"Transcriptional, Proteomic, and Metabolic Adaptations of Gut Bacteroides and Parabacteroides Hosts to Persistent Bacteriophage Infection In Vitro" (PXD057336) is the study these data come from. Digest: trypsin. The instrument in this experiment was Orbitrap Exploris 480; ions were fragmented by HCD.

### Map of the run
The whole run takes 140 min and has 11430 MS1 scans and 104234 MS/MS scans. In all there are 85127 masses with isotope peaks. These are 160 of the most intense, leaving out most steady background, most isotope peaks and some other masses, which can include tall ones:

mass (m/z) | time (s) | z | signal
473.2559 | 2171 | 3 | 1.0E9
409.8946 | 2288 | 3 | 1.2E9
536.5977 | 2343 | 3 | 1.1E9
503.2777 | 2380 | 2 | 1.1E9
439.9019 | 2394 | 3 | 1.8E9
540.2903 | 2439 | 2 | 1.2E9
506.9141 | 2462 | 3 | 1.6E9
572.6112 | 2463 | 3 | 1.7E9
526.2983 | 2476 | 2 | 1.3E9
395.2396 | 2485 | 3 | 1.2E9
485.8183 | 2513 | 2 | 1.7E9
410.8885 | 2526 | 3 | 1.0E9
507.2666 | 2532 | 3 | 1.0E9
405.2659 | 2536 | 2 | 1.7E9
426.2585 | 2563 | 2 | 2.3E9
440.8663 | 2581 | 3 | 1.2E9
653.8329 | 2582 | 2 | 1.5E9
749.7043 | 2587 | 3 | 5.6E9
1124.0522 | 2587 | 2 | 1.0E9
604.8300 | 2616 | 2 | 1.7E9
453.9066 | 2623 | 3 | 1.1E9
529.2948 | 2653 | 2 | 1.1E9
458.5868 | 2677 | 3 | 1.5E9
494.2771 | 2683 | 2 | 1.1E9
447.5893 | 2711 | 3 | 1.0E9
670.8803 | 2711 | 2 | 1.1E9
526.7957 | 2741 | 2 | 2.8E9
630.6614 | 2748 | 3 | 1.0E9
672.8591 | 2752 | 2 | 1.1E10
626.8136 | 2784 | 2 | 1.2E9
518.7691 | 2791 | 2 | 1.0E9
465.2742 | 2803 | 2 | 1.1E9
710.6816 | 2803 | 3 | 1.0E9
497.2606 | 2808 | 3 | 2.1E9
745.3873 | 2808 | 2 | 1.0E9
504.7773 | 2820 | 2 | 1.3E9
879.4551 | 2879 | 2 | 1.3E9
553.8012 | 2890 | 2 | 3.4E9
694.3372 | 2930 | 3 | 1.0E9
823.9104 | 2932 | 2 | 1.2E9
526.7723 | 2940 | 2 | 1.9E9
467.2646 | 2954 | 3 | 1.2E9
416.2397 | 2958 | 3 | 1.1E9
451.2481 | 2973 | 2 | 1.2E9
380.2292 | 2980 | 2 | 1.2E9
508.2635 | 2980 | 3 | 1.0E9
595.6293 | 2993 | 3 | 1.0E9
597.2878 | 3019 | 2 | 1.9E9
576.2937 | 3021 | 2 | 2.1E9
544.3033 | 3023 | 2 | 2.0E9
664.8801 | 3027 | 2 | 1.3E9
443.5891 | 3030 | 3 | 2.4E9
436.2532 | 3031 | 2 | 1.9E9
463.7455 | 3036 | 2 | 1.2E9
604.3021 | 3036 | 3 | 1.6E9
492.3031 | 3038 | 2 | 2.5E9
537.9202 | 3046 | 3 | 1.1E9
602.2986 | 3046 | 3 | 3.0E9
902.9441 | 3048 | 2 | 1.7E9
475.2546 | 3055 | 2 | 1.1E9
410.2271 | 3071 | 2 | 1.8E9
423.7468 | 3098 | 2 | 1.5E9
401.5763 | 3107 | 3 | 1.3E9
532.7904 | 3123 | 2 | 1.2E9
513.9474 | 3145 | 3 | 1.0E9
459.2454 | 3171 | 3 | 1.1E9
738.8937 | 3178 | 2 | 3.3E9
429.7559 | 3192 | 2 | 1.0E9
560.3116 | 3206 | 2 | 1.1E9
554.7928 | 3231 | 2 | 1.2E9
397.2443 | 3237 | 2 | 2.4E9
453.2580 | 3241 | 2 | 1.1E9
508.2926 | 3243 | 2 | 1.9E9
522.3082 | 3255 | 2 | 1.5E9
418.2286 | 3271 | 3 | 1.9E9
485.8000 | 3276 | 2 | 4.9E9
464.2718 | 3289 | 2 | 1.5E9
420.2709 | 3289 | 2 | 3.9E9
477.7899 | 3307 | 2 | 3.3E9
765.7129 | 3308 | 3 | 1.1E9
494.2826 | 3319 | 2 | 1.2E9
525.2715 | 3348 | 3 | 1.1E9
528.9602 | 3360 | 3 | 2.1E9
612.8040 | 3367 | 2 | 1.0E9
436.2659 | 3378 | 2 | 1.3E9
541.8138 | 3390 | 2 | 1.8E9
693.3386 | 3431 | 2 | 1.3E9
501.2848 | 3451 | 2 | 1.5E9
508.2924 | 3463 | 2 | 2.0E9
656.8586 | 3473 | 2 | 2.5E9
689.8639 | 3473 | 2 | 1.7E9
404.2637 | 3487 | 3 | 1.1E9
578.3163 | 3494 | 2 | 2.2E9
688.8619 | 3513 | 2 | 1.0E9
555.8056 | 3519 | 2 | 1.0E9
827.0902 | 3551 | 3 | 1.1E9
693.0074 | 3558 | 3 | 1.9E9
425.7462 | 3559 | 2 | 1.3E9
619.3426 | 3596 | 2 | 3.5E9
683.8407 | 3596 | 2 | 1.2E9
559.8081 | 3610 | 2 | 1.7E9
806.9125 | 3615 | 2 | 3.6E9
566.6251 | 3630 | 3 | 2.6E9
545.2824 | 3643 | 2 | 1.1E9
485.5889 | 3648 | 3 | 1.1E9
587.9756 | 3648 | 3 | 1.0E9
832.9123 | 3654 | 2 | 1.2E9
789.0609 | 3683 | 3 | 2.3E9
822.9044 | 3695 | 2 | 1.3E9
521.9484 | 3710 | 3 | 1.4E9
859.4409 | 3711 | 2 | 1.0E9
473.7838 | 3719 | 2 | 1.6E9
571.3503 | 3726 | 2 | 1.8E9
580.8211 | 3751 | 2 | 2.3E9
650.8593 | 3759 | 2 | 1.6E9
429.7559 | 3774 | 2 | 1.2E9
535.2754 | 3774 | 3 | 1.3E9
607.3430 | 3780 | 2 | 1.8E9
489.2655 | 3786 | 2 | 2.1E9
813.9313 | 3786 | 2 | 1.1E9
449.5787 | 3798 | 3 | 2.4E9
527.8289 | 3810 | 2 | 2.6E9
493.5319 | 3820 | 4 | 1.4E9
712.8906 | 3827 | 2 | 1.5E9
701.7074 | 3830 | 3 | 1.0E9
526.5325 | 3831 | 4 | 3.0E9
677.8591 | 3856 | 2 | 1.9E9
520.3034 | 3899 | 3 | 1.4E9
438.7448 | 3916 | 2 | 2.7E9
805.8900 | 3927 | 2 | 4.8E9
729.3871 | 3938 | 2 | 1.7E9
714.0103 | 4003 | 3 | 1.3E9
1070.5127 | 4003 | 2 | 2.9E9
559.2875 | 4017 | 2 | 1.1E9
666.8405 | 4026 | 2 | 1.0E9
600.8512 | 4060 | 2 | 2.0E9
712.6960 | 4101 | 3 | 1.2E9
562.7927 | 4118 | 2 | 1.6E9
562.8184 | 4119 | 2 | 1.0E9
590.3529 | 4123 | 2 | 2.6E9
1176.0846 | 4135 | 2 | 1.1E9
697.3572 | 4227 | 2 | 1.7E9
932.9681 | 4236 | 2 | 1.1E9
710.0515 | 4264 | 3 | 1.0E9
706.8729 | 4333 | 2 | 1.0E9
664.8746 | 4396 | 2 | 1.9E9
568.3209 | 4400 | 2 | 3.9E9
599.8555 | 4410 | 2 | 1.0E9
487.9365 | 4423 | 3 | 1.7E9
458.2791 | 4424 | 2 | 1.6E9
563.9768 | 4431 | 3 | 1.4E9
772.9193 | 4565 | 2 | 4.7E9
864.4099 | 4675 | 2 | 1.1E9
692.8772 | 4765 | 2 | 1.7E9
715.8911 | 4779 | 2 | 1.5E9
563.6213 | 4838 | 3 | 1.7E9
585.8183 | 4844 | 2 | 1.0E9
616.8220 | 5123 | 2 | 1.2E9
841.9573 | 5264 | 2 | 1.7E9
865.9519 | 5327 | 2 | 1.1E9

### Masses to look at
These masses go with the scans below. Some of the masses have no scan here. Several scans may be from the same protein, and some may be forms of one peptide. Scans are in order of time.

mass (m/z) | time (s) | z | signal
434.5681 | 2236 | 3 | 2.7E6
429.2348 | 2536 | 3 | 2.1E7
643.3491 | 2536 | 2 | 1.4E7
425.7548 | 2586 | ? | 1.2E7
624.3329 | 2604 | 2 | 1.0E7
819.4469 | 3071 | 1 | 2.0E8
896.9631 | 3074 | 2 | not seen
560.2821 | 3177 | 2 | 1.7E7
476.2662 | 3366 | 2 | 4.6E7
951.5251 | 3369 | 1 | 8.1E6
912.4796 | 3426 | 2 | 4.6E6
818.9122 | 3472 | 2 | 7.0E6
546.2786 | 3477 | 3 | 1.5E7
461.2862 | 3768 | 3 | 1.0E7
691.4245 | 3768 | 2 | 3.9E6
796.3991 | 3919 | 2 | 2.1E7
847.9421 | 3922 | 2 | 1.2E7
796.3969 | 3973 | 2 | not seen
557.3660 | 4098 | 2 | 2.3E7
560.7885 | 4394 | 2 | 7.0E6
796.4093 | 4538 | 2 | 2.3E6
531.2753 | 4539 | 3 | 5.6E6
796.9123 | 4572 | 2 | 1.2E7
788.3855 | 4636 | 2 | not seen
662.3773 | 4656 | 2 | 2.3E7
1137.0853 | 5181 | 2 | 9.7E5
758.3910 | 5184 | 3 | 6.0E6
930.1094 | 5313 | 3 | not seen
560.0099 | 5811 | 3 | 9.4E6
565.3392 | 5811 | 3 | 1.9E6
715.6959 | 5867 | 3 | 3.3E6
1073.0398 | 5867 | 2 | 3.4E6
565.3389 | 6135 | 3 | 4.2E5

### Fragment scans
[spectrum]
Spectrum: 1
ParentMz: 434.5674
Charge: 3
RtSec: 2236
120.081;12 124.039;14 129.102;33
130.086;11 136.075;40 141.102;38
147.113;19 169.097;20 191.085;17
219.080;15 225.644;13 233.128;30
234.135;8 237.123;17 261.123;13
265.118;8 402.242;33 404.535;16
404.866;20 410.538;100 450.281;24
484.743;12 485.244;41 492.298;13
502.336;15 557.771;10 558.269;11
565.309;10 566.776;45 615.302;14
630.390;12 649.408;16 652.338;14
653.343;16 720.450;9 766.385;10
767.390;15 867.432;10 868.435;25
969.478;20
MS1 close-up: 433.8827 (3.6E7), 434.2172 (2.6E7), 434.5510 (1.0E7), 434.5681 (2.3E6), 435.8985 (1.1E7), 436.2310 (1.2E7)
Proposed peptide: GM[Oxidation]NPGKAPLSVSK
Conf.: fairly high, 90%
Also possible: none found
From: Ion-translocating oxidoreductase complex subunit G (rnfG, A0A3E4KRL9, Bacteroides intestinalis)
Fragment matches:
- b(10)(2+), 485.24
- y(1)-18, 129.10
- b(10), 969.48
- y(1), 147.11
- y(10)(2+), 492.30
- y(1)-17, 130.09
Likely also present: APYTTNSDFRK (3+, m/z 433.88): b(2) 169.10, y(3) 450.28, y(4) 565.31, y(5) 652.34, y(6) 766.39, y(7) 867.43

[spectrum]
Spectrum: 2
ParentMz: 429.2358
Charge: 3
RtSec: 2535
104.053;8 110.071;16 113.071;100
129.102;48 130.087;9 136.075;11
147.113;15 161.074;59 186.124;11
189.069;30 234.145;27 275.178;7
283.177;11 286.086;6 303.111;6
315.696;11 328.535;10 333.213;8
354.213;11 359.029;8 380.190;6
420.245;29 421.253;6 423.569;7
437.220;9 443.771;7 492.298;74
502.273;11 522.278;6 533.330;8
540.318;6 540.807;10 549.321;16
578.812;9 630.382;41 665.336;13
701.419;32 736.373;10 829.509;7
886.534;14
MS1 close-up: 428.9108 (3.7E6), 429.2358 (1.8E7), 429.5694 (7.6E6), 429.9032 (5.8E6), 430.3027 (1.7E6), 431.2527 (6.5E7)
Proposed peptide: GMNPGKAPLSVSK
Conf.: high, 99%
Also possible: none found
From: Ion-translocating oxidoreductase complex subunit G (rnfG, A0A3E4KRL9, Bacteroides intestinalis)
Fragment matches:
- y(10)(2+), 492.30
- a(2), 161.07
- y(1)-18, 129.10
- y(6), 630.38
- y(7), 701.42
- b(2), 189.07
- y(4), 420.25
- y(2), 234.15
- y(11)(2+), 549.32
- y(1), 147.11
- y(9), 886.53
- int. GK, 186.12
- int. PGKA, 354.21
- y(6)(2+), 315.70
- int. PGK, 283.18
- y(10)(3+), 328.54
- y(11)-17(2+), 540.81
- y(1)-17, 130.09
- immonium M, 104.05
- y(5), 533.33
- y(3), 333.21
- y(9)(2+), 443.77
- y(8), 829.51
- y(11)-18(2+), 540.32
- b(3), 303.11
- b(3)-17, 286.09

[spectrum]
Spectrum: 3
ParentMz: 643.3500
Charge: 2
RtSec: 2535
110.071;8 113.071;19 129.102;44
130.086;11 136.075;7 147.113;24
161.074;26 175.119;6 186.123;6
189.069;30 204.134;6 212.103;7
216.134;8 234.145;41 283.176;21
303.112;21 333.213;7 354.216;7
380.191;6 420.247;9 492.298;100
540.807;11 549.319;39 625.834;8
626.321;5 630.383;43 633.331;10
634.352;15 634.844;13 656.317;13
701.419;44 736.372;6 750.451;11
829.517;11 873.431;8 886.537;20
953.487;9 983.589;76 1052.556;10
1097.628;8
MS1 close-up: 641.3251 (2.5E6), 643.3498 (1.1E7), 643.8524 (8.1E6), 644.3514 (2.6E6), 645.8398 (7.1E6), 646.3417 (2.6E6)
The same neutral mass as scan 2, at another charge and at about the same time. Recurring here: scan 2's y(3), y(4), y(6), y(7), y(8), y(9), y(10)(2+) and y(11)(2+).
Proposed peptide: GMNPGKAPLSVSK
Conf.: high, 99%
Also possible: none found
From: Ion-translocating oxidoreductase complex subunit G (rnfG, A0A3E4KRL9, Bacteroides intestinalis)
Fragment matches:
- y(10)(2+), 492.30
- y(10), 983.59
- y(7), 701.42
- y(1)-18, 129.10
- y(6), 630.38
- y(2), 234.15
- y(11)(2+), 549.32
- b(2), 189.07
- a(2), 161.07
- y(1), 147.11
- int. PGK, 283.18
- b(3), 303.11
- y(9), 886.54
- b(7), 656.32
- y(1)-17, 130.09
- y(11)-17(2+), 540.81
- y(8), 829.52
- b(11), 1052.56
- y(4), 420.25
- b(10), 953.49
- y(2)-18, 216.13
- y(11), 1097.63
- int. PGKA, 354.22
- y(3), 333.21
- int. NP, 212.10
- int. GK, 186.12

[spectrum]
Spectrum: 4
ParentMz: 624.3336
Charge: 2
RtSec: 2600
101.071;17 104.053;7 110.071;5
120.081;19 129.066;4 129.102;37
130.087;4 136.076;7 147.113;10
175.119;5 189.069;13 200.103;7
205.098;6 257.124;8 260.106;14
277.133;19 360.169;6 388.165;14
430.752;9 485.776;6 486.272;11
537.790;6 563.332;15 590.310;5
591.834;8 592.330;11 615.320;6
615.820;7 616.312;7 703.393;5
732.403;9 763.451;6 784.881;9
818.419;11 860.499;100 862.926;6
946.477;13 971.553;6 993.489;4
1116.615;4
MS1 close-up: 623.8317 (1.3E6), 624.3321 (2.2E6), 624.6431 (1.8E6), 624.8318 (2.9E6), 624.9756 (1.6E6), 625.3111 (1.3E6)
Proposed peptide: MGAQPSLPYRK
Conf.: high, 99%
Also possible: none found
From: Ribokinase (rbsK_2, A0A6N2WW13, Bacteroides intestinalis)
Fragment matches:
- y(7), 860.50
- y(1)-18, 129.10
- immonium Q, 101.07
- y(4), 563.33
- b(3), 260.11
- b(4), 388.17
- b(2), 189.07
- y(8)-17(2+), 486.27
- y(1), 147.11
- y(7)(2+), 430.75
- int. GAQ, 257.12
- immonium M, 104.05
- int. AQ, 200.10
- parent-17(2+), 615.82
- immonium Y, 136.08
- y(6), 763.45
- y(8)-18(2+), 485.78
- a(4), 360.17
- parent-18(2+), 615.32
- y(1)-17, 130.09
- int. GA, 129.07
- y(10), 1116.62

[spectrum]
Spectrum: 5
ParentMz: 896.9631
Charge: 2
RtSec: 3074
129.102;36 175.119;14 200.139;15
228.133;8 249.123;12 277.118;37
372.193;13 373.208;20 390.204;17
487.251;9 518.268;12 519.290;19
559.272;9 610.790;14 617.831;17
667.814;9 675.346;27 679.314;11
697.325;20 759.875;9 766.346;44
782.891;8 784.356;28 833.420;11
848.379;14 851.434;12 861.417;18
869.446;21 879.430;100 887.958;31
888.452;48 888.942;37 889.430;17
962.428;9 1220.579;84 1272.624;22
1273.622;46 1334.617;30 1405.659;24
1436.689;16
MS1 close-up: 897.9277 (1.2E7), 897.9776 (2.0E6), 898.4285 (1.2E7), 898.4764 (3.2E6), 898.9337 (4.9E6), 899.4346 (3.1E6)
Proposed peptide: KLSDDEYQIIAGERR
Conf.: low, 60%
Also possible: none found
From: ParB/RepB/Spo0J family partition protein (DWX27_11740, A0A3E4IEZ6, Bacteroides intestinalis), if the peptide is right
Fragment matches:
- parent-17(2+), 888.45
- parent-18(2+), 887.96
- y(11)(2+), 675.35
- y(10)(2+), 617.83
- y(1), 175.12
- b(5), 559.27
- b(8)-17, 962.43
Likely also present: EFIANPYNDETKPEK (2+, m/z 897.93): b(2) 277.12, y(3) 373.21, b(3) 390.20, y(10) 1220.58, y(11) 1334.62, y(12) 1405.66

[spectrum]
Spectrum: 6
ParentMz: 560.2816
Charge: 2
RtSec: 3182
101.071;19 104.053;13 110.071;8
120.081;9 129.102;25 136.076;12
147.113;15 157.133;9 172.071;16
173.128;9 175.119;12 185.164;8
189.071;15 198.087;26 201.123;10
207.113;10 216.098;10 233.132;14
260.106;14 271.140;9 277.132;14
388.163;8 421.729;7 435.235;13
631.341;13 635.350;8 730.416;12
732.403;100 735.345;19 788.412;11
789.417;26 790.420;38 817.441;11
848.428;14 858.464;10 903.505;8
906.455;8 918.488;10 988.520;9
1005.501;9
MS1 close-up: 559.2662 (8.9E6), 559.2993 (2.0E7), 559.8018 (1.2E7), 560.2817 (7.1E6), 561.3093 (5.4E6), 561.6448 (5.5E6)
Compared with scan 4, this peptide measures about 128.10 Da lighter. The peaks in common include that scan's b(2), b(3) and b(4). Shifted by that mass: scan 4's y(4) to 435.24 (y(3) here), y(6) to 635.35 (y(5) here), y(7) to 732.40 (y(6) here), y(10) to 988.52 (y(9) here).
Proposed peptide: MGAQPSLPYR
Conf.: fairly high, 90%
Also possible: none found
From: Ribokinase (rbsK_2, A0A6N2WW13, Bacteroides intestinalis)
Fragment matches:
- y(6), 732.40
- immonium Q, 101.07
- b(2), 189.07
- b(3), 260.11
- y(3), 435.24
- immonium M, 104.05
- y(1), 175.12
- immonium Y, 136.08
- y(9), 988.52
- y(5), 635.35
- b(4), 388.16
- y(7)-18(2+), 421.73

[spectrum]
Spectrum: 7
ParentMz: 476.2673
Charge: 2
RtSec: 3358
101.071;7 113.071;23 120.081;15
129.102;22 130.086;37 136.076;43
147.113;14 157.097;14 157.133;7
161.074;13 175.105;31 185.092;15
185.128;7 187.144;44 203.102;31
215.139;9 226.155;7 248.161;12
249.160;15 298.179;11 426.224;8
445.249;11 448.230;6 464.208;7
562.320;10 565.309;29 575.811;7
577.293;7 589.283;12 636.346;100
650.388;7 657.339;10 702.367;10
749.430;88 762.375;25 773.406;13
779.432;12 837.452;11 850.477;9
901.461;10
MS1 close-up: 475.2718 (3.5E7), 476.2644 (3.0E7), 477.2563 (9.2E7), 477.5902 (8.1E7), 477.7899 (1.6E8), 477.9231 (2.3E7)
Proposed peptide: TTIANYLR
Conf.: high, 99%
Also possible: none found
From: ParB/RepB/Spo0J family partition protein (DWX27_11740, A0A3E4IEZ6, Bacteroides intestinalis)
Fragment matches:
- y(5), 636.35
- y(6), 749.43
- immonium Y, 136.08
- b(2), 203.10
- a(2), 175.11
- y(4), 565.31
- b(2)-18, 185.09
- b(3)-18, 298.18
- y(7), 850.48
- int. IA-28, 157.13
- int. IA, 185.13
Likely also present: TLNSLQALYGHGR (3+, m/z 477.26): b(2) 215.14, y(4) 426.22, y(5) 589.28, y(6) 702.37, y(7) 773.41, y(8) 901.46

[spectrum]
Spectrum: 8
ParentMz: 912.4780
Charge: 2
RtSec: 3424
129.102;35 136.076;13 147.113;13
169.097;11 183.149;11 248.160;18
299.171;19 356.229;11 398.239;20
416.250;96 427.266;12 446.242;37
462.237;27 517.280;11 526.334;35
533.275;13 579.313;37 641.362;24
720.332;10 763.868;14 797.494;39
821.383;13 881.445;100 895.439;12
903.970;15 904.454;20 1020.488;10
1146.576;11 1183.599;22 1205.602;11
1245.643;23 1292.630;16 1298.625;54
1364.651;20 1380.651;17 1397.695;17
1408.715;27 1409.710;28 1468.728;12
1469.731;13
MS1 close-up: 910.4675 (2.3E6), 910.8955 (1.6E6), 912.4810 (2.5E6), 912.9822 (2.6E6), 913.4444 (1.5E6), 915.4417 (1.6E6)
Proposed peptide: KVQAVN[Deamidated]GVDYAVYPATK
Conf.: high, 99%
Also possible: none found
From: Ion-translocating oxidoreductase complex subunit G (rnfG, A0A3E4KRL9, Bacteroides intestinalis)
Fragment matches:
- y(4), 416.25
- y(12), 1298.63
- y(5), 579.31
- y(1)-18, 129.10
- b(5), 526.33
- b(13) 13C, 1409.71
- b(13), 1408.72
- b(6), 641.36
- b(12), 1245.64
- y(11), 1183.60
- y(4)-18, 398.24
- int. VQA, 299.17
- y(2), 248.16
- y(13), 1397.70
- parent-17(2+), 903.97
- y(1), 147.11
- immonium Y, 136.08
- y(14) 13C, 1469.73
- b(4), 427.27
- y(14), 1468.73
- b(11), 1146.58
- b(3), 356.23
- int. PA, 169.10

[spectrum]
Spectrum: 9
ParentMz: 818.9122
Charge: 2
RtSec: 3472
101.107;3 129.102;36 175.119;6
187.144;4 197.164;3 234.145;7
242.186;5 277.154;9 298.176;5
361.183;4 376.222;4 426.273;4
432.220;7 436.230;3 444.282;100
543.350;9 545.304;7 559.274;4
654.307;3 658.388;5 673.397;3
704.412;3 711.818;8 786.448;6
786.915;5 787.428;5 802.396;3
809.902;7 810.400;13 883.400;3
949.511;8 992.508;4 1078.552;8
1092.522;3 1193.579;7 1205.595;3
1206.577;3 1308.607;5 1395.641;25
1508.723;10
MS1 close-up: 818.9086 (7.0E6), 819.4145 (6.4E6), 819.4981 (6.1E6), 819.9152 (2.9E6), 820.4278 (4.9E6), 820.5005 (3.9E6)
Proposed peptide: KLSDDEYQIIAGER
Conf.: high, 99%
Also possible: none found
From: ParB/RepB/Spo0J family partition protein (DWX27_11740, A0A3E4IEZ6, Bacteroides intestinalis)
Fragment matches:
- y(12), 1395.64
- parent-17(2+), 810.40
- y(13), 1508.72
- y(9), 1078.55
- y(8), 949.51
- parent-18(2+), 809.90
- y(4), 432.22
- y(10), 1193.58
- y(5), 545.30
- y(1), 175.12
- y(7), 786.45
- b(2), 242.19
- y(6), 658.39
- y(11), 1308.61
- int. QIIA, 426.27
- y(3), 361.18
- b(5), 559.27
- b(9), 1092.52
- a(1), 101.11
- b(10), 1205.60

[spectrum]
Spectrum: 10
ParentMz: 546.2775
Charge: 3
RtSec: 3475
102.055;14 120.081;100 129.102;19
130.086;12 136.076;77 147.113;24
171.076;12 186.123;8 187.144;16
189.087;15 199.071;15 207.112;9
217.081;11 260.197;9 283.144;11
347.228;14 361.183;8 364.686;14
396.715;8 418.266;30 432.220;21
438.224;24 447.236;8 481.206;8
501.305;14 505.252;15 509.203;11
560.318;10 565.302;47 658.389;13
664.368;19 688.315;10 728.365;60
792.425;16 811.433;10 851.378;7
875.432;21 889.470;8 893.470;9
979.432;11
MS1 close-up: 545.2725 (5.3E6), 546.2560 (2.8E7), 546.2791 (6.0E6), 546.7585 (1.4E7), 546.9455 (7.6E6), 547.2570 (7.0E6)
The same neutral mass as scan 9, in a different charge state and at about the same time. Recurring here: scan 9's y(3), y(4) and y(6).
Proposed peptide: KLSDDEYQIIAGER
Conf.: fairly high, 90%
Also possible: none found
From: ParB/RepB/Spo0J family partition protein (DWX27_11740, A0A3E4IEZ6, Bacteroides intestinalis)
Fragment matches:
- immonium Y, 136.08
- y(4), 432.22
- immonium E, 102.06
- y(6), 658.39
- b(8), 979.43
- b(6), 688.32
- y(3), 361.18
- b(7), 851.38
Likely also present: ESFYM[Oxidation]ASLK (2+, m/z 546.26): y(1) 147.11, b(2) 217.08, y(2) 260.20, y(3) 347.23, y(4) 418.27, y(5) 565.30, y(6) 728.37, y(7) 875.43

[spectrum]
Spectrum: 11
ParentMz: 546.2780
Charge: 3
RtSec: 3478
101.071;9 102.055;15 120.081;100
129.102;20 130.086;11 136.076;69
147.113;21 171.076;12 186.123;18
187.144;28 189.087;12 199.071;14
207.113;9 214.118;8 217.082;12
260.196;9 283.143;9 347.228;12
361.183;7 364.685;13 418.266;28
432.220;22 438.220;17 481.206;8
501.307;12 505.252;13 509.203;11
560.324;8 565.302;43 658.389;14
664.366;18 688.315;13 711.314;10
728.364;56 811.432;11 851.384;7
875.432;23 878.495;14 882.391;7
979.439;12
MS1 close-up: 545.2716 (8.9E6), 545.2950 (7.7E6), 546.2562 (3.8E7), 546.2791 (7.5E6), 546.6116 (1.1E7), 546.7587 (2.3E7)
The same precursor as scan 10 and at about the same time. The peaks in common include that scan's b(6), b(7), b(8), y(3), y(4) and y(6).
Proposed peptide: KLSDDEYQIIAGER
Conf.: fairly high, 90%
Also possible: none found
From: ParB/RepB/Spo0J family partition protein (DWX27_11740, A0A3E4IEZ6, Bacteroides intestinalis)
Fragment matches:
- immonium Y, 136.08
- y(4), 432.22
- immonium E, 102.06
- y(6), 658.39
- b(6), 688.32
- b(8), 979.44
- immonium Q, 101.07
- y(3), 361.18
- b(7), 851.38
Likely also present: ESFYM[Oxidation]ASLK (2+, m/z 546.26): y(1) 147.11, b(2) 217.08, y(2) 260.20, y(3) 347.23, y(4) 418.27, y(5) 565.30, y(6) 728.36, y(7) 875.43

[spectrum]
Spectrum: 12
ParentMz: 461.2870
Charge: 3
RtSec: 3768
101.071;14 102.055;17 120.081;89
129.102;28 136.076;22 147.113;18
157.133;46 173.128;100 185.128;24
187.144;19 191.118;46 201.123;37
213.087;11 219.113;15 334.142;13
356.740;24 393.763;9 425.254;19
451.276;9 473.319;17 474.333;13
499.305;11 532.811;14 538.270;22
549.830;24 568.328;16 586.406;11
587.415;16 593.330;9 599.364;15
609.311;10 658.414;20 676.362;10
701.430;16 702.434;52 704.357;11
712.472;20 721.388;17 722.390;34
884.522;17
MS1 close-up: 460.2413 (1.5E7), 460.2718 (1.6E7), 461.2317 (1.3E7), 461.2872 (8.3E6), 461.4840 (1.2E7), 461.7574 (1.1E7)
Proposed peptide: ALVTLGDPKLQVK
Conf.: fairly high, 95%
Also possible: none found
From: ParB/RepB/Spo0J family partition protein (DWX27_11740, A0A3E4IEZ6, Bacteroides intestinalis)
Fragment matches:
- a(2), 157.13
- y(1)-18, 129.10
- b(2), 185.13
- y(10)(2+), 549.83
- y(6)(2+), 356.74
- y(6), 712.47
- y(1), 147.11
- y(8), 884.52
- y(11)(2+), 599.36
- immonium Q, 101.07
- y(9)(2+), 499.31

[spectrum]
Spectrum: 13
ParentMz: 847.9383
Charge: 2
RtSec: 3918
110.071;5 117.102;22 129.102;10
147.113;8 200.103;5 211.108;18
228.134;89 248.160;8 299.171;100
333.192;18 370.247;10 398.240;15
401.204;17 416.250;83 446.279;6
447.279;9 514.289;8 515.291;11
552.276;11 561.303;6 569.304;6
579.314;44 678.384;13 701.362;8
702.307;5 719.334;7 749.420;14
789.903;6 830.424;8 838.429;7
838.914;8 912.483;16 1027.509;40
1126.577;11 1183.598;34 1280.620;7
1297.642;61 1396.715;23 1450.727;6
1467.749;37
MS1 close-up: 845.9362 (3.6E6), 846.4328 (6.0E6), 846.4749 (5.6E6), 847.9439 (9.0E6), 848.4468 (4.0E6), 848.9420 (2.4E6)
Compared with scan 8, this peptide measures about 129.08 Da lighter. Recurring here: scan 8's y(1), y(2), y(4), y(5) and y(11).
Proposed peptide: VQAVNGVDYAVYPATK
Conf.: high, 99%
Also possible: none found
From: Ion-translocating oxidoreductase complex subunit G (rnfG, A0A3E4KRL9, Bacteroides intestinalis)
Fragment matches:
- b(3), 299.17
- b(2), 228.13
- y(4), 416.25
- y(12), 1297.64
- y(5), 579.31
- y(9), 1027.51
- y(14), 1467.75
- y(11), 1183.60
- y(13), 1396.72
- b(2)-17, 211.11
- y(8), 912.48
- b(4), 398.24
- y(7), 749.42
- y(6), 678.38
- y(10), 1126.58
- b(6)-17, 552.28
- y(1)-18, 129.10
- a(4), 370.25
- y(2), 248.16
- y(1), 147.11
- y(12)-17, 1280.62
- y(5)-18, 561.30
- b(6), 569.30
- y(14)-17, 1450.73
- int. QA, 200.10

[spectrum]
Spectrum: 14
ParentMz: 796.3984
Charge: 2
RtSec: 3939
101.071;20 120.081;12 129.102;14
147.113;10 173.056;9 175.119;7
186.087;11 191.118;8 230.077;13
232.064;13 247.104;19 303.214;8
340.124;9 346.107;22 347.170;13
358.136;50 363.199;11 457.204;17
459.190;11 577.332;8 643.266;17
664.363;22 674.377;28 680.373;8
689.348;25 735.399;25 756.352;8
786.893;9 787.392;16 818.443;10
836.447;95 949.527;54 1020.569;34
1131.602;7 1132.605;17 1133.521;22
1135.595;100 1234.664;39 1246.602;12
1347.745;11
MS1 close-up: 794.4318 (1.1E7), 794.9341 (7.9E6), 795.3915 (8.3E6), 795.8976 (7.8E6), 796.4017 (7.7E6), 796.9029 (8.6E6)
Proposed peptide: DGGQVDAITASTITSR
Conf.: high, 99%
Also possible: none found
From: Ion-translocating oxidoreductase complex subunit G (rnfG, A0A3E4KRL9, Bacteroides intestinalis)
Fragment matches:
- y(11), 1135.60
- y(8), 836.45
- y(9), 949.53
- b(4), 358.14
- y(12), 1234.66
- y(10), 1020.57
- y(7), 735.40
- y(6), 664.36
- immonium Q, 101.07
- b(5), 457.20
- b(7), 643.27
- parent-18(2+), 787.39
- b(3), 230.08
- int. GQ, 186.09
- y(3), 363.20
- y(8)-18, 818.44
- b(2), 173.06
- b(4)-18, 340.12
- b(8), 756.35
- y(5), 577.33
- y(1), 175.12

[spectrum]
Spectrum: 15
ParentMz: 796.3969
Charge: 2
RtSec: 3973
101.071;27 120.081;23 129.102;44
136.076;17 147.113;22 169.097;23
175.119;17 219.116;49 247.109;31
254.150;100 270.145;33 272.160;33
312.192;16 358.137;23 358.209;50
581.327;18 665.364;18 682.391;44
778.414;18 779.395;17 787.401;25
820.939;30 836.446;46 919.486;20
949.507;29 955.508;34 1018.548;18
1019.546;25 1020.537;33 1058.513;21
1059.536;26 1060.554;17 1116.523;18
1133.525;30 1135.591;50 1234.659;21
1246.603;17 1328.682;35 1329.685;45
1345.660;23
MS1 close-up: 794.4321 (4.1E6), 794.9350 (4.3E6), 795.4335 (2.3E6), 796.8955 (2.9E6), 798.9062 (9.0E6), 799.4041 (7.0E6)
Same precursor as scan 14. The peaks in common include that scan's b(4), y(1), y(8), y(11) and y(12).
Proposed peptide: DGGQVDAITASTITSR
Conf.: fairly high, 90%
Also possible: none found
From: Ion-translocating oxidoreductase complex subunit G (rnfG, A0A3E4KRL9, Bacteroides intestinalis)
Fragment matches:
- y(11), 1135.59
- y(8), 836.45
- immonium Q, 101.07
- parent-18(2+), 787.40
- b(4), 358.14
- y(12), 1234.66
- b(12), 1116.52
- y(1), 175.12

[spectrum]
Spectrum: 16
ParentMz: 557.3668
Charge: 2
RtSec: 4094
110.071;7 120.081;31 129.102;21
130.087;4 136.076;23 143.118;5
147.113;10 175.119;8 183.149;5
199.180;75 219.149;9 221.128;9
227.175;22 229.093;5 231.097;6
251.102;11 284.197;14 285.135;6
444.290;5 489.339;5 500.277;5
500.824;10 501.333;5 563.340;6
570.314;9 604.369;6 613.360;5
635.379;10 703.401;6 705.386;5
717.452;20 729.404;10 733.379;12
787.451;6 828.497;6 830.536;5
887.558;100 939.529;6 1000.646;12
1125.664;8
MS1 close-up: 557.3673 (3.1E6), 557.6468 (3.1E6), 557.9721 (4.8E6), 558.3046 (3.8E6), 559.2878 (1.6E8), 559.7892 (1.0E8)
Proposed peptide: IIGILDTLKK
Conf.: high, 99%
Also possible: none found
From: ParB/RepB/Spo0J family partition protein (DWX27_11740, A0A3E4IEZ6, Bacteroides intestinalis)
Fragment matches:
- y(8), 887.56
- a(2), 199.18
- b(2), 227.18
- y(1)-18, 129.10
- y(6), 717.45
- b(3), 284.20
- y(9), 1000.65
- y(1), 147.11
- y(9)(2+), 500.82
- y(5), 604.37
- y(4), 489.34
- y(7), 830.54
- y(1)-17, 130.09

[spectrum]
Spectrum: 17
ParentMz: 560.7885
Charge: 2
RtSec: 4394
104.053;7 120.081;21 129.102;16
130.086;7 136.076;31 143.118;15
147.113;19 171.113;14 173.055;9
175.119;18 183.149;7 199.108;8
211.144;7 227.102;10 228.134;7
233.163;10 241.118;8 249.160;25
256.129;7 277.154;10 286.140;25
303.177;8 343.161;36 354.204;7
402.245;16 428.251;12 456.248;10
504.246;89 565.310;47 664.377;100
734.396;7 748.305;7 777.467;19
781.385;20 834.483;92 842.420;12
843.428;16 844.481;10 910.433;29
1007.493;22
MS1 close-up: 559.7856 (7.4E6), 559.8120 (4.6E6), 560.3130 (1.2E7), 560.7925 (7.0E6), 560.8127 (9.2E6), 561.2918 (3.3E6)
Proposed peptide: LPEEFNMLK
Conf.: high, 99%
Also possible: none found
From: ParB/RepB/Spo0J family partition protein (DWX27_11740, A0A3E4IEZ6, Bacteroides intestinalis)
Fragment matches:
- y(8)(2+), 504.25
- y(7), 910.43
- y(8), 1007.49
- immonium F, 120.08
- y(6), 781.39
- y(1), 147.11
- y(1)-18, 129.10
- a(2), 183.15
- immonium M, 104.05
- b(2), 211.14
- y(1)-17, 130.09

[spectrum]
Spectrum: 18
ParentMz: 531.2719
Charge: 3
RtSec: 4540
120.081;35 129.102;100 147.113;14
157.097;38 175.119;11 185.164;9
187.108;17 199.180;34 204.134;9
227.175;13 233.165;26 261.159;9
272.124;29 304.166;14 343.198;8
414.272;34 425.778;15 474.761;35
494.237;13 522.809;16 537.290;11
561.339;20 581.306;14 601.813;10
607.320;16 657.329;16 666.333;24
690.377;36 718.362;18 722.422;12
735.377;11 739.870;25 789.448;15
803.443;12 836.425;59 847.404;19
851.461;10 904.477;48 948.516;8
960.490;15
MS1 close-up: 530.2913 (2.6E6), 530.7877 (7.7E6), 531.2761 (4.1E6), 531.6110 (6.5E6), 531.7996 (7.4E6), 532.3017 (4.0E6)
Proposed peptide: IFEEIIEHGYSVR
Conf.: fairly high, 90%
Also possible: none found
From: ParB/RepB/Spo0J family partition protein (DWX27_11740, A0A3E4IEZ6, Bacteroides intestinalis)
Fragment matches:
- immonium F, 120.08
- a(2), 233.17
- y(12)(2+), 739.87
- y(11)(2+), 666.33
- y(7), 847.40
- y(6), 718.36
- y(11)-18(2+), 657.33
- y(8), 960.49
- y(5), 581.31
- y(1), 175.12
- y(9)(2+), 537.29
- y(10)(2+), 601.81
- b(2), 261.16
Likely also present: GVDVEFPLGK (2+, m/z 530.79): y(1) 147.11, b(2) 157.10, y(2) 204.13, b(3) 272.12, y(4) 414.27, y(5) 561.34, y(6) 690.38, y(7) 789.45, y(8) 904.48

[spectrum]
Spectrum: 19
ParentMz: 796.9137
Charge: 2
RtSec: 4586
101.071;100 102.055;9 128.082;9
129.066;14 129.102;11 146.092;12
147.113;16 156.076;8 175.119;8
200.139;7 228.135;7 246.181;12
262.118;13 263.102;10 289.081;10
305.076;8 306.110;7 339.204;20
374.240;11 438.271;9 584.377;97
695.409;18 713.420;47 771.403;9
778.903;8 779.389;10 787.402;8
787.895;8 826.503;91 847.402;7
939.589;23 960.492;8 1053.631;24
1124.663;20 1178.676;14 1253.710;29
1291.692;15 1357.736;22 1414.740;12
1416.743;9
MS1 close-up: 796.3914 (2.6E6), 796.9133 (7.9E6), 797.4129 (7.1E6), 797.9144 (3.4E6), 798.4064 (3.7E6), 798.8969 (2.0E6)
Proposed peptide: IFEEIIEHGYSVR selected as M+1
Conf.: low, 60%
Also possible: none found
From: ParB/RepB/Spo0J family partition protein (DWX27_11740, A0A3E4IEZ6, Bacteroides intestinalis), if the peptide is right
Fragment matches:
- immonium E, 102.06
- y(1), 175.12
- y(8), 960.49
- parent-18(2+), 787.40
- parent-17(2+), 787.90
- y(7), 847.40

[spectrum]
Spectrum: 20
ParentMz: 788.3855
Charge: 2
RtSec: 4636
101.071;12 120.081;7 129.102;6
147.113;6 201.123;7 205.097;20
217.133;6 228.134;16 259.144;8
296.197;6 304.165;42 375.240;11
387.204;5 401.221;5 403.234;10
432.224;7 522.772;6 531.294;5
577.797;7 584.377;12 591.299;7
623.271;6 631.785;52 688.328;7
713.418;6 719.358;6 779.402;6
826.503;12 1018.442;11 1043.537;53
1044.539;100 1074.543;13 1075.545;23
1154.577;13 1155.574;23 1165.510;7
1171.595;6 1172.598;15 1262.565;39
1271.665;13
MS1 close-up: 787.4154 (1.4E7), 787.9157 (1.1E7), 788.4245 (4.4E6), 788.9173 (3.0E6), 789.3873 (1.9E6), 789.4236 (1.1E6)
Proposed peptide: ISIPFNNEEDLER
Conf.: fairly high, 90%
Also possible: none found
From: ParB/RepB/Spo0J family partition protein (DWX27_11740, A0A3E4IEZ6, Bacteroides intestinalis)
Fragment matches:
- y(10)(2+), 631.79
- y(10), 1262.57
- y(8), 1018.44
- y(9), 1165.51
- b(2), 201.12
- immonium F, 120.08
- y(11)(2+), 688.33
- y(10)-17(2+), 623.27
- b(3)-18, 296.20
Likely also present: FGVVQPNIQSLEDK (2+, m/z 787.41): y(1) 147.11, b(2) 205.10, b(3) 304.17, b(4) 403.23, b(5) 531.29, y(5) 591.30, y(6) 719.36, y(9) 1043.54, y(10) 1171.60

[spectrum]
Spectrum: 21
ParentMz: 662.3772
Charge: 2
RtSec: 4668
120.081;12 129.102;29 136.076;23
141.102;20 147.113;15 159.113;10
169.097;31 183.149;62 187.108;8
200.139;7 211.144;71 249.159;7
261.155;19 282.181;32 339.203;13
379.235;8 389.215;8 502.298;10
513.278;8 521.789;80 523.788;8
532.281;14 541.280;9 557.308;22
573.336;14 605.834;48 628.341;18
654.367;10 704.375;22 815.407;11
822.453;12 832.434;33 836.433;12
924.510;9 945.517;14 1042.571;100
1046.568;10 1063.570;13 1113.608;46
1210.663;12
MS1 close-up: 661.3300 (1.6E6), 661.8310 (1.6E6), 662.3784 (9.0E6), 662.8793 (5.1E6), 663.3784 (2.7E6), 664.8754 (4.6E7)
Proposed peptide: LPAPIQMALQNK
Conf.: low, 50%
Also possible: LPAPIQMAIQNK, low, 50%
The I/L forms fit the peaks equally well.
From: ParB/RepB/Spo0J family partition protein (DWX27_11740, A0A3E4IEZ6, Bacteroides intestinalis)
Fragment matches, taking the likeliest candidate:
- y(9), 1042.57
- y(9)(2+), 521.79
- b(2), 211.14
- a(2), 183.15
- y(11)(2+), 605.83
- y(10), 1113.61
- y(7), 832.43
- b(3), 282.18
- int. PA, 169.10
- y(1)-18, 129.10
- y(6), 704.38
- y(10)(2+), 557.31
- int. PA-28, 141.10
- y(2), 261.16
- y(1), 147.11
- y(8), 945.52
- y(5), 573.34
- int. PIQ, 339.20
- b(8), 822.45
- y(11), 1210.66
- y(7)-17, 815.41
- b(10)-17, 1046.57
- int. PIQMAL, 654.37
- y(4), 502.30
- int. PIQMA, 541.28
- y(3), 389.22
- y(9)-17(2+), 513.28
- b(4), 379.24

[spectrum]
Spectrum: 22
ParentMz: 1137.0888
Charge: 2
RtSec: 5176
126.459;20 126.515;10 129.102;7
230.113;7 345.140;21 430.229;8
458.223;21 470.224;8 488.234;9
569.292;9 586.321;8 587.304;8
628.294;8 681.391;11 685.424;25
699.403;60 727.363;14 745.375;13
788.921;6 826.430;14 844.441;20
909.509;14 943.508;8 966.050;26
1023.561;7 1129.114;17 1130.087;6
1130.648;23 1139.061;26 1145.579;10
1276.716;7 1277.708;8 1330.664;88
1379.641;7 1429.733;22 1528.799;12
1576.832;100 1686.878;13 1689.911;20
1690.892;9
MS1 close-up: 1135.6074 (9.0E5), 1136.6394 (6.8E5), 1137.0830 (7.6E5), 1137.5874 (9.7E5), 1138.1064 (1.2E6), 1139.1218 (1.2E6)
Proposed peptide: TLSDAVSAVVPGFDNDPIAEKK
Conf.: fairly high, 90%
Also possible: none found
From: Ion-translocating oxidoreductase complex subunit G (rnfG, A0A3E4KRL9, Bacteroides intestinalis)
Fragment matches:
- y(12), 1330.66
- y(6), 685.42
- y(13), 1429.73
- b(9), 844.44
- b(8)-18, 727.36
- b(9)-18, 826.43
- b(8), 745.38
- y(16), 1686.88
- y(14), 1528.80
- b(5), 488.23
- b(6)-18, 569.29
- b(10), 943.51
- b(6), 587.30
- b(5)-18, 470.22
- y(1)-18, 129.10

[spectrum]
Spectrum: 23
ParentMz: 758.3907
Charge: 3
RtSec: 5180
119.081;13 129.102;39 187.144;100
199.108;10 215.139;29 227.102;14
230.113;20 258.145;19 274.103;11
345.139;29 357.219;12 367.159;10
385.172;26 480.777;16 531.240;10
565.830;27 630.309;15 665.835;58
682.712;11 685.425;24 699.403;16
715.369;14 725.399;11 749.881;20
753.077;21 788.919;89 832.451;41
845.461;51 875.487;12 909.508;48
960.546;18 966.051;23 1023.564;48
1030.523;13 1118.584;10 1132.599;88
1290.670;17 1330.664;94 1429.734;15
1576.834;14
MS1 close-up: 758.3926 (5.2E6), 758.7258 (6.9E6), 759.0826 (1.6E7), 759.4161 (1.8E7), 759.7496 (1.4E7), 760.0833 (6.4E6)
The same neutral mass as scan 22, at another charge and at about the same time. The peaks in common include that scan's y(6), y(12) and y(13).
Proposed peptide: TLSDAVSAVVPGFDNDPIAEKK
Conf.: low, 60%
Also possible: none found
From: Ion-translocating oxidoreductase complex subunit G (rnfG, A0A3E4KRL9, Bacteroides intestinalis), if the peptide is right
Fragment matches:
- a(2), 187.14
- y(12), 1330.66
- y(12)(2+), 665.84
- y(1)-18, 129.10
- b(2), 215.14
- y(6), 685.43
- int. AVS, 258.15
- y(13), 1429.73
- y(13)(2+), 715.37
- int. SDA, 274.10
Likely also present: TQDIKLPSFDGLKSENIITR (3+, m/z 759.08): b(2) 230.11, b(3) 345.14, b(6) 699.40, y(7) 832.45, y(8) 960.55, y(14) 1576.83

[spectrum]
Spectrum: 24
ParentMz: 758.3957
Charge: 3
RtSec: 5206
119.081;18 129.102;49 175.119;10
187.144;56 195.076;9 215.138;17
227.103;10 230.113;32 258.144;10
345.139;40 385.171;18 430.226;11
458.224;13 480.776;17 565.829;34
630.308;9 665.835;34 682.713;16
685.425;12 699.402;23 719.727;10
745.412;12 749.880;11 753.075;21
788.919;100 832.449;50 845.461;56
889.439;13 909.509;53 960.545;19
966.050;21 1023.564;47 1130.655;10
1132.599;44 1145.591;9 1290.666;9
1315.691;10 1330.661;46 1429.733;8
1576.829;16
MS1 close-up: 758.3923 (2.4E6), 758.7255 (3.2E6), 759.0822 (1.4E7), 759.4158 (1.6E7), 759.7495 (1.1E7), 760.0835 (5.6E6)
The same neutral mass as scan 22, at another charge and at about the same time. Shared peaks include that scan's y(6), y(12) and y(13).
Proposed peptide: TLSDAVSAVVPGFDNDPIAEKK
Conf.: low, 60%
Also possible: none found
From: Ion-translocating oxidoreductase complex subunit G (rnfG, A0A3E4KRL9, Bacteroides intestinalis), if the peptide is right
Fragment matches:
- a(2), 187.14
- y(1)-18, 129.10
- y(12), 1330.66
- y(12)(2+), 665.84
- b(2), 215.14
- y(6), 685.43
- y(13), 1429.73
Likely also present: TQDIKLPSFDGLKSENIITR (3+, m/z 759.08): y(1) 175.12, b(2) 230.11, b(3) 345.14, b(4) 458.22, b(6) 699.40, y(7) 832.45, y(8) 960.55, y(10) 1130.66, b(12) 1315.69, y(14) 1576.83

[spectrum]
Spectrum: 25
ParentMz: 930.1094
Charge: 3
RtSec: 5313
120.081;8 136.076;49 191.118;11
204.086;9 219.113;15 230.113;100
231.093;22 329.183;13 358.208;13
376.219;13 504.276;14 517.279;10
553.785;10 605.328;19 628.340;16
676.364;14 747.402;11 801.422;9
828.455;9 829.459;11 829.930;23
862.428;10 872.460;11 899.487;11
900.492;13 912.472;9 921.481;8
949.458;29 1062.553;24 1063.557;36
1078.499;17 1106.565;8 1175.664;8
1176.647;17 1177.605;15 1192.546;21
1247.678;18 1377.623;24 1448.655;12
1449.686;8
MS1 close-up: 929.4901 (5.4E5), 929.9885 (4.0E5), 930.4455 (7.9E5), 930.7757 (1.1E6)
Proposed peptide: AFLNAVNAAYAAYAGQNESDAATGATQK
Conf.: high, 99%
Also possible: none found
From: Ion-translocating oxidoreductase complex subunit G (rnfG, A0A3E4KRL9, Bacteroides intestinalis)
Fragment matches:
- int. TQ, 230.11
- immonium Y, 136.08
- y(10), 949.46
- y(14), 1377.62
- y(12), 1192.55
- y(6), 605.33
- y(11), 1078.50
- b(2), 219.11
- b(12), 1177.61
- y(5), 504.28
- y(7), 676.36
- y(3)-18, 358.21
- y(3), 376.22
- y(15), 1448.66
- y(8), 747.40
- a(2), 191.12
- b(9), 872.46
- y(9), 862.43
- b(5), 517.28
- b(8), 801.42
- immonium F, 120.08
- b(11), 1106.57

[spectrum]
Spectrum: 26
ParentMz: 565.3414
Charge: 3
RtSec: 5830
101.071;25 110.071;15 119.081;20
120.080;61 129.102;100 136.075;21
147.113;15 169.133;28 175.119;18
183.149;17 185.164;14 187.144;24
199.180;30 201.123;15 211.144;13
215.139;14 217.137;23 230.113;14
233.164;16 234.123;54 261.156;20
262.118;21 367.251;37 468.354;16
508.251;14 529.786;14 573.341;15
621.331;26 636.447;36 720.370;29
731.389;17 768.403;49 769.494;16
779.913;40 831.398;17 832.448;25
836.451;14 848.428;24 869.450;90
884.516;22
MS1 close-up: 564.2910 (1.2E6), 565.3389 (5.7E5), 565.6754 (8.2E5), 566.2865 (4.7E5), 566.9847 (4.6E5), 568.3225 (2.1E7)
Proposed peptide: LLKLPAPIQM[Oxidation]ALQNK
Conf.: low, 50%
Also possible: LLKLPAPIQM[Oxidation]AIQNK, low, 50%
The I/L forms fit the peaks equally well.
From: ParB/RepB/Spo0J family partition protein (DWX27_11740, A0A3E4IEZ6, Bacteroides intestinalis)
Fragment matches, taking the likeliest candidate:
- y(1)-18, 129.10
- b(7)(2+), 367.25
- b(6), 636.45
- a(2), 199.18
- y(6), 720.37
- b(3)-18(2+), 169.13
- immonium Q, 101.07
- y(7), 848.43
- y(2), 261.16
- y(7)-17, 831.40
- b(4), 468.35
- y(1), 147.11
- y(9)(2+), 529.79
Likely also present: NFTFLDFAR (2+, m/z 565.78): y(1) 175.12, b(2) 262.12, y(4) 508.25, y(5) 621.33, y(6) 768.40, y(7) 869.45

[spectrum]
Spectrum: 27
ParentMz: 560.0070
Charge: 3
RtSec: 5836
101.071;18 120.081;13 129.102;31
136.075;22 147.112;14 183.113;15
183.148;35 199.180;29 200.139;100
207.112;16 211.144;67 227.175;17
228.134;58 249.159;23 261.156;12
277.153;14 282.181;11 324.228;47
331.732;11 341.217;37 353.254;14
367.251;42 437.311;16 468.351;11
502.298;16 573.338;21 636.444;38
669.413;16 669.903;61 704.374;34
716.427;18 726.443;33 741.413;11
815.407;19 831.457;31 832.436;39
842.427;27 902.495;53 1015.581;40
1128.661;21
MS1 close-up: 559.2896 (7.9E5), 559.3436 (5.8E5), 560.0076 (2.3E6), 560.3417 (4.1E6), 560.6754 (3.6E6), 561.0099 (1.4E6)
Proposed peptide: LLKLPAPIQMALQNK
Conf.: low, 50%
Also possible: LLKLPAPIQMAIQNK, low, 50%
The I/L forms fit the peaks equally well.
From: ParB/RepB/Spo0J family partition protein (DWX27_11740, A0A3E4IEZ6, Bacteroides intestinalis)
Fragment matches, taking the likeliest candidate:
- b(7)(2+), 367.25
- y(7), 832.44
- b(6), 636.44
- y(6), 704.37
- y(1)-18, 129.10
- a(2), 199.18
- y(5), 573.34
- y(7)-17, 815.41
- immonium Q, 101.07
- b(2), 227.18
- y(4), 502.30
- y(1), 147.11
- y(2), 261.16
- int. LPA, 282.18
- b(4), 468.35

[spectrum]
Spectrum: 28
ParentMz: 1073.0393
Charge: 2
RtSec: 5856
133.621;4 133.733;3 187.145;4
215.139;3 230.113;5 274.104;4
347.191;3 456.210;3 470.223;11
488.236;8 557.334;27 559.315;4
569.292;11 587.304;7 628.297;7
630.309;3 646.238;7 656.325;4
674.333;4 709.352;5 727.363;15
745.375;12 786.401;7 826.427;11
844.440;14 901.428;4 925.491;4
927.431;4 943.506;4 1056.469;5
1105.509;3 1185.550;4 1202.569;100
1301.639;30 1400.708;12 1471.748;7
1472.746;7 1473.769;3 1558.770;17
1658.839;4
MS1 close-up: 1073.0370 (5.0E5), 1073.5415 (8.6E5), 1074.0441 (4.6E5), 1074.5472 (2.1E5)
Relative to scan 22, the neutral mass is about 128.10 Da lighter. Recurring here: that scan's b(5), b(6), b(8), b(9) and b(10). Moved by the same mass: that scan's y(6) to 557.33 (y(5) here), y(12) to 1202.57 (y(11) here), y(13) to 1301.64 (y(12) here), y(14) to 1400.71 (y(13) here), y(16) to 1558.77 (y(15) here).
Proposed peptide: TLSDAVSAVVPGFDNDPIAEK
Conf.: high, 99%
Also possible: none found
From: Ion-translocating oxidoreductase complex subunit G (rnfG, A0A3E4KRL9, Bacteroides intestinalis)
Fragment matches:
- y(11), 1202.57
- y(12), 1301.64
- y(5), 557.33
- y(15), 1558.77
- b(8)-18, 727.36
- b(9), 844.44
- y(13), 1400.71
- b(8), 745.38
- b(6)-18, 569.29
- b(9)-18, 826.43
- b(5)-18, 470.22
- b(5), 488.24
- y(7), 786.40
- b(6), 587.30
- y(14) 13C, 1472.75
- y(14), 1471.75
- a(2), 187.15
- b(10), 943.51
- b(7)-18, 656.33
- b(10)-18, 925.49
- b(7), 674.33
- int. SDA, 274.10
- y(11)-17, 1185.55
- y(8), 901.43
- y(10), 1105.51
- b(2), 215.14
- y(3), 347.19

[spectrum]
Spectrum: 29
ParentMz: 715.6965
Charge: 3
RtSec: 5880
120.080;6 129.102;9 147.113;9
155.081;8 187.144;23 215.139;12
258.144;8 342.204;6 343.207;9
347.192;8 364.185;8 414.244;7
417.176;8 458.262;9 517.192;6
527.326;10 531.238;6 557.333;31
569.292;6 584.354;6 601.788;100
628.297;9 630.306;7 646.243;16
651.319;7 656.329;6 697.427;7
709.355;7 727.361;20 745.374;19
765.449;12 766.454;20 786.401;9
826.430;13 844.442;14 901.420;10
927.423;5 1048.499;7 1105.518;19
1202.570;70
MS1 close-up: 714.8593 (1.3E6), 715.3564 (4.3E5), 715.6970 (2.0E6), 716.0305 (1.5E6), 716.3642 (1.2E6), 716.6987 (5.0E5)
Same neutral mass as scan 28, at another charge and at about the same time. Shared peaks include scan 28's b(8), b(9), y(3), y(5), y(7), y(8), y(10) and y(11).
Proposed peptide: TLSDAVSAVVPGFDNDPIAEK
Conf.: high, 99%
Also possible: none found
From: Ion-translocating oxidoreductase complex subunit G (rnfG, A0A3E4KRL9, Bacteroides intestinalis)
Fragment matches:
- y(11)(2+), 601.79
- y(11), 1202.57
- y(5), 557.33
- a(2), 187.14
- b(8)-18, 727.36
- b(8), 745.37
- y(10), 1105.52
- int. PGFDND, 646.24
- b(9), 844.44
- b(9)-18, 826.43
- b(2), 215.14
- y(8), 901.42
- y(1), 147.11
- y(1)-18, 129.10
- y(7), 786.40
- int. PG, 155.08
- y(3), 347.19
- int. PGFD, 417.18
- y(2)-18, 258.14
- y(9), 1048.50
- y(12)(2+), 651.32
- b(6)-18, 569.29
- immonium F, 120.08
- b(7)-18, 656.33

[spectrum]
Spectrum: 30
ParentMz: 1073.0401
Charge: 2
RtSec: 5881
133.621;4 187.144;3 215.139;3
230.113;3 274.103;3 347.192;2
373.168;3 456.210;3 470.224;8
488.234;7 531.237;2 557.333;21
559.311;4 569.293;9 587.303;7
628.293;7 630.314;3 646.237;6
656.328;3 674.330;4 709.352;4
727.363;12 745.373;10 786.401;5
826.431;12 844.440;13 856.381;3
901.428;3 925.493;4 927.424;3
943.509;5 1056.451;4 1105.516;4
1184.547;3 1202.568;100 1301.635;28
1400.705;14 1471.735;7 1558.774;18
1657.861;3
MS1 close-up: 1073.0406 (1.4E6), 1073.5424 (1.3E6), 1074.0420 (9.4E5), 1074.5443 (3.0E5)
The same precursor as scan 28 and at about the same time. Shared peaks include scan 28's y(7), y(8), y(10), y(11), y(12), y(13), y(14) and y(15).
Proposed peptide: TLSDAVSAVVPGFDNDPIAEK
Conf.: high, 99%
Also possible: none found
From: Ion-translocating oxidoreductase complex subunit G (rnfG, A0A3E4KRL9, Bacteroides intestinalis)
Fragment matches:
- y(11), 1202.57
- y(12), 1301.64
- y(5), 557.33
- y(15), 1558.77
- y(13), 1400.71
- b(9), 844.44
- b(8)-18, 727.36
- b(9)-18, 826.43
- b(8), 745.37
- b(6)-18, 569.29
- b(5)-18, 470.22
- b(6), 587.30
- b(5), 488.23
- y(14), 1471.74
- b(10), 943.51
- y(7), 786.40
- y(10), 1105.52
- b(10)-18, 925.49
- b(7), 674.33
- a(6), 559.31
- y(11)-18, 1184.55
- b(7)-18, 656.33
- int. SDA, 274.10
- b(2), 215.14
- y(8), 901.43
- a(2), 187.14
- y(3), 347.19

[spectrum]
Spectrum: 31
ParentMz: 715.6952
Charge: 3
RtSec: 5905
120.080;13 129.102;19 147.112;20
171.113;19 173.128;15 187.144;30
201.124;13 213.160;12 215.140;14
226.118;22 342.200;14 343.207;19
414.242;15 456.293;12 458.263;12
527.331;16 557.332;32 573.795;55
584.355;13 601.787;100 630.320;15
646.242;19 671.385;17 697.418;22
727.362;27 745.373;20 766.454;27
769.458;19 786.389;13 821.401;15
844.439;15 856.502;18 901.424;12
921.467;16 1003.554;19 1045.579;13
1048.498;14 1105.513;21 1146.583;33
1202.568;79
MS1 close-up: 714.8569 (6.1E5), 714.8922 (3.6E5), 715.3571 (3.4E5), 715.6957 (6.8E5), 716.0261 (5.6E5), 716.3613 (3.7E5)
The same neutral mass as scan 28, in a different charge state. The peaks in common include scan 28's b(2), b(8), b(9), y(5), y(8), y(10) and y(11).
Proposed peptide: TLSDAVSAVVPGFDNDPIAEK
Conf.: high, 99%
Also possible: none found
From: Ion-translocating oxidoreductase complex subunit G (rnfG, A0A3E4KRL9, Bacteroides intestinalis)
Fragment matches:
- y(11)(2+), 601.79
- y(11), 1202.57
- y(5), 557.33
- a(2), 187.14
- b(8)-18, 727.36
- y(10), 1105.51
- y(1), 147.11
- b(8), 745.37
- int. AV, 171.11
- y(1)-18, 129.10
- int. PGFDND, 646.24
- b(9), 844.44
- y(9), 1048.50
- b(2), 215.14
- immonium F, 120.08
- y(8), 901.42
Likely also present: SIGQFNLSGIAPAR (2+, m/z 715.89): b(2) 201.12, y(3) 343.21, y(4) 414.24, y(5) 527.33, y(6) 584.36, y(7) 671.39, y(10) 1045.58

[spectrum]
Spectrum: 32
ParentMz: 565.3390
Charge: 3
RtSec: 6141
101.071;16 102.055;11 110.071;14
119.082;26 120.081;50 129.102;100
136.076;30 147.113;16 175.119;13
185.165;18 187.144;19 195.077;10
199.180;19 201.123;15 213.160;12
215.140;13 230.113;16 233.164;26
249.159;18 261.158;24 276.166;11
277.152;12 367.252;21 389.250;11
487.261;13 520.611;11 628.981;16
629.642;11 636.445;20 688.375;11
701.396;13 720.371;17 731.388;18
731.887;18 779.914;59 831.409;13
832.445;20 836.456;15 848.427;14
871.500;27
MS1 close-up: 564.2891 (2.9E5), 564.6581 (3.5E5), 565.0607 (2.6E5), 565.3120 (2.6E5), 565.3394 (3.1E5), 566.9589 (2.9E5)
Proposed peptide: LLKLPAPIQM[Oxidation]ALQNK
Conf.: low, 45%
Also possible: LLKLPAPIQM[Oxidation]AIQNK, low, 45%
The I/L forms fit the peaks equally well.
From: ParB/RepB/Spo0J family partition protein (DWX27_11740, A0A3E4IEZ6, Bacteroides intestinalis)
Fragment matches, taking the likeliest candidate:
- y(1)-18, 129.10
- y(2), 261.16
- b(7)(2+), 367.25
- b(6), 636.45
- a(2), 199.18
- y(6), 720.37
- immonium Q, 101.07
- y(1), 147.11
- y(7), 848.43
- y(7)-17, 831.41

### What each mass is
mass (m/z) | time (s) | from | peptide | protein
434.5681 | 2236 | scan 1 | GM[Oxidation]NPGKAPLSVSK | rnfG
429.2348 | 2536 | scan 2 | GMNPGKAPLSVSK | rnfG
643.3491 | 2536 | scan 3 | GMNPGKAPLSVSK | rnfG
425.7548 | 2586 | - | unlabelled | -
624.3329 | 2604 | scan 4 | MGAQPSLPYRK | Ribokinase (A0A6N2WW13)
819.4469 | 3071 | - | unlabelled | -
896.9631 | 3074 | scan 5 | KLSDDEYQIIAGERR (uncertain) | ParB/RepB/Spo0J family partition protein (A0A3E4IEZ6), if the peptide is right
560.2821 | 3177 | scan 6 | MGAQPSLPYR | Ribokinase (A0A6N2WW13)
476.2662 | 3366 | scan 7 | TTIANYLR | ParB/RepB/Spo0J family partition protein (A0A3E4IEZ6)
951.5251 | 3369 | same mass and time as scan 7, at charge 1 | TTIANYLR | ParB/RepB/Spo0J family partition protein (A0A3E4IEZ6)
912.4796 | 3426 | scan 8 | KVQAVN[Deamidated]GVDYAVYPATK | rnfG
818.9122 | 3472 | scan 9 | KLSDDEYQIIAGER | ParB/RepB/Spo0J family partition protein (A0A3E4IEZ6)
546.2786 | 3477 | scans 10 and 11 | KLSDDEYQIIAGER | ParB/RepB/Spo0J family partition protein (A0A3E4IEZ6)
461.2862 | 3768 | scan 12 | ALVTLGDPKLQVK | ParB/RepB/Spo0J family partition protein (A0A3E4IEZ6)
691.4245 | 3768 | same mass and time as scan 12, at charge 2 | ALVTLGDPKLQVK | ParB/RepB/Spo0J family partition protein (A0A3E4IEZ6)
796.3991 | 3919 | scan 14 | DGGQVDAITASTITSR | rnfG
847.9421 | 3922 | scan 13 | VQAVNGVDYAVYPATK | rnfG
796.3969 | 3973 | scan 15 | DGGQVDAITASTITSR | rnfG
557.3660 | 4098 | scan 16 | IIGILDTLKK | ParB/RepB/Spo0J family partition protein (A0A3E4IEZ6)
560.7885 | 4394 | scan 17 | LPEEFNMLK | ParB/RepB/Spo0J family partition protein (A0A3E4IEZ6)
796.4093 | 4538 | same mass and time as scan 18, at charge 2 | IFEEIIEHGYSVR | ParB/RepB/Spo0J family partition protein (A0A3E4IEZ6)
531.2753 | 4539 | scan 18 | IFEEIIEHGYSVR | ParB/RepB/Spo0J family partition protein (A0A3E4IEZ6)
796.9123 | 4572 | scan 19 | IFEEIIEHGYSVR selected as M+1 (uncertain) | ParB/RepB/Spo0J family partition protein (A0A3E4IEZ6), if the peptide is right
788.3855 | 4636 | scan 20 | ISIPFNNEEDLER | ParB/RepB/Spo0J family partition protein (A0A3E4IEZ6)
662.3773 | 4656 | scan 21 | LPAPIQMALQNK (I or L uncertain) | ParB/RepB/Spo0J family partition protein (A0A3E4IEZ6)
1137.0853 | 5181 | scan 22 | TLSDAVSAVVPGFDNDPIAEKK | rnfG
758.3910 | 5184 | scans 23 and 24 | TLSDAVSAVVPGFDNDPIAEKK (uncertain) | rnfG, if the peptide is right
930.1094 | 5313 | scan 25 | AFLNAVNAAYAAYAGQNESDAATGATQK | rnfG
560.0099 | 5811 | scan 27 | LLKLPAPIQMALQNK (I or L uncertain) | ParB/RepB/Spo0J family partition protein (A0A3E4IEZ6)
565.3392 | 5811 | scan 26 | LLKLPAPIQM[Oxidation]ALQNK (I or L uncertain) | ParB/RepB/Spo0J family partition protein (A0A3E4IEZ6)
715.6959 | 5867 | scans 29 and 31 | TLSDAVSAVVPGFDNDPIAEK | rnfG
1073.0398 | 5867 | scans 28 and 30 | TLSDAVSAVVPGFDNDPIAEK | rnfG
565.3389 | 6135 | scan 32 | LLKLPAPIQM[Oxidation]ALQNK (I or L uncertain) | ParB/RepB/Spo0J family partition protein (A0A3E4IEZ6)

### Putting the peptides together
- Scans 1, 2, 3, 8, 13, 14, 15, 22, 25, 28, 29, 30 and 31: 7 peptides of Ion-translocating oxidoreductase complex subunit G (rnfG, A0A3E4KRL9, Bacteroides intestinalis). These scans cover residues 44-81 and 145-201 of its 220 residues. Scans 23 and 24 may belong here too.
- Scans 4 and 6: 2 peptides of Ribokinase (rbsK_2, A0A6N2WW13, Bacteroides intestinalis). These scans cover residues 287-297 of its 302 residues.
- Scans 7, 9, 10, 11, 12, 16, 17, 18, 20, 21, 26, 27 and 32: 9 peptides of ParB/RepB/Spo0J family partition protein (DWX27_11740, A0A3E4IEZ6, Bacteroides intestinalis). These scans cover residues 73-86, 157-179, 188-213, 242-250 and 273-295 of its 295 residues. Scans 5 and 19 may belong here too.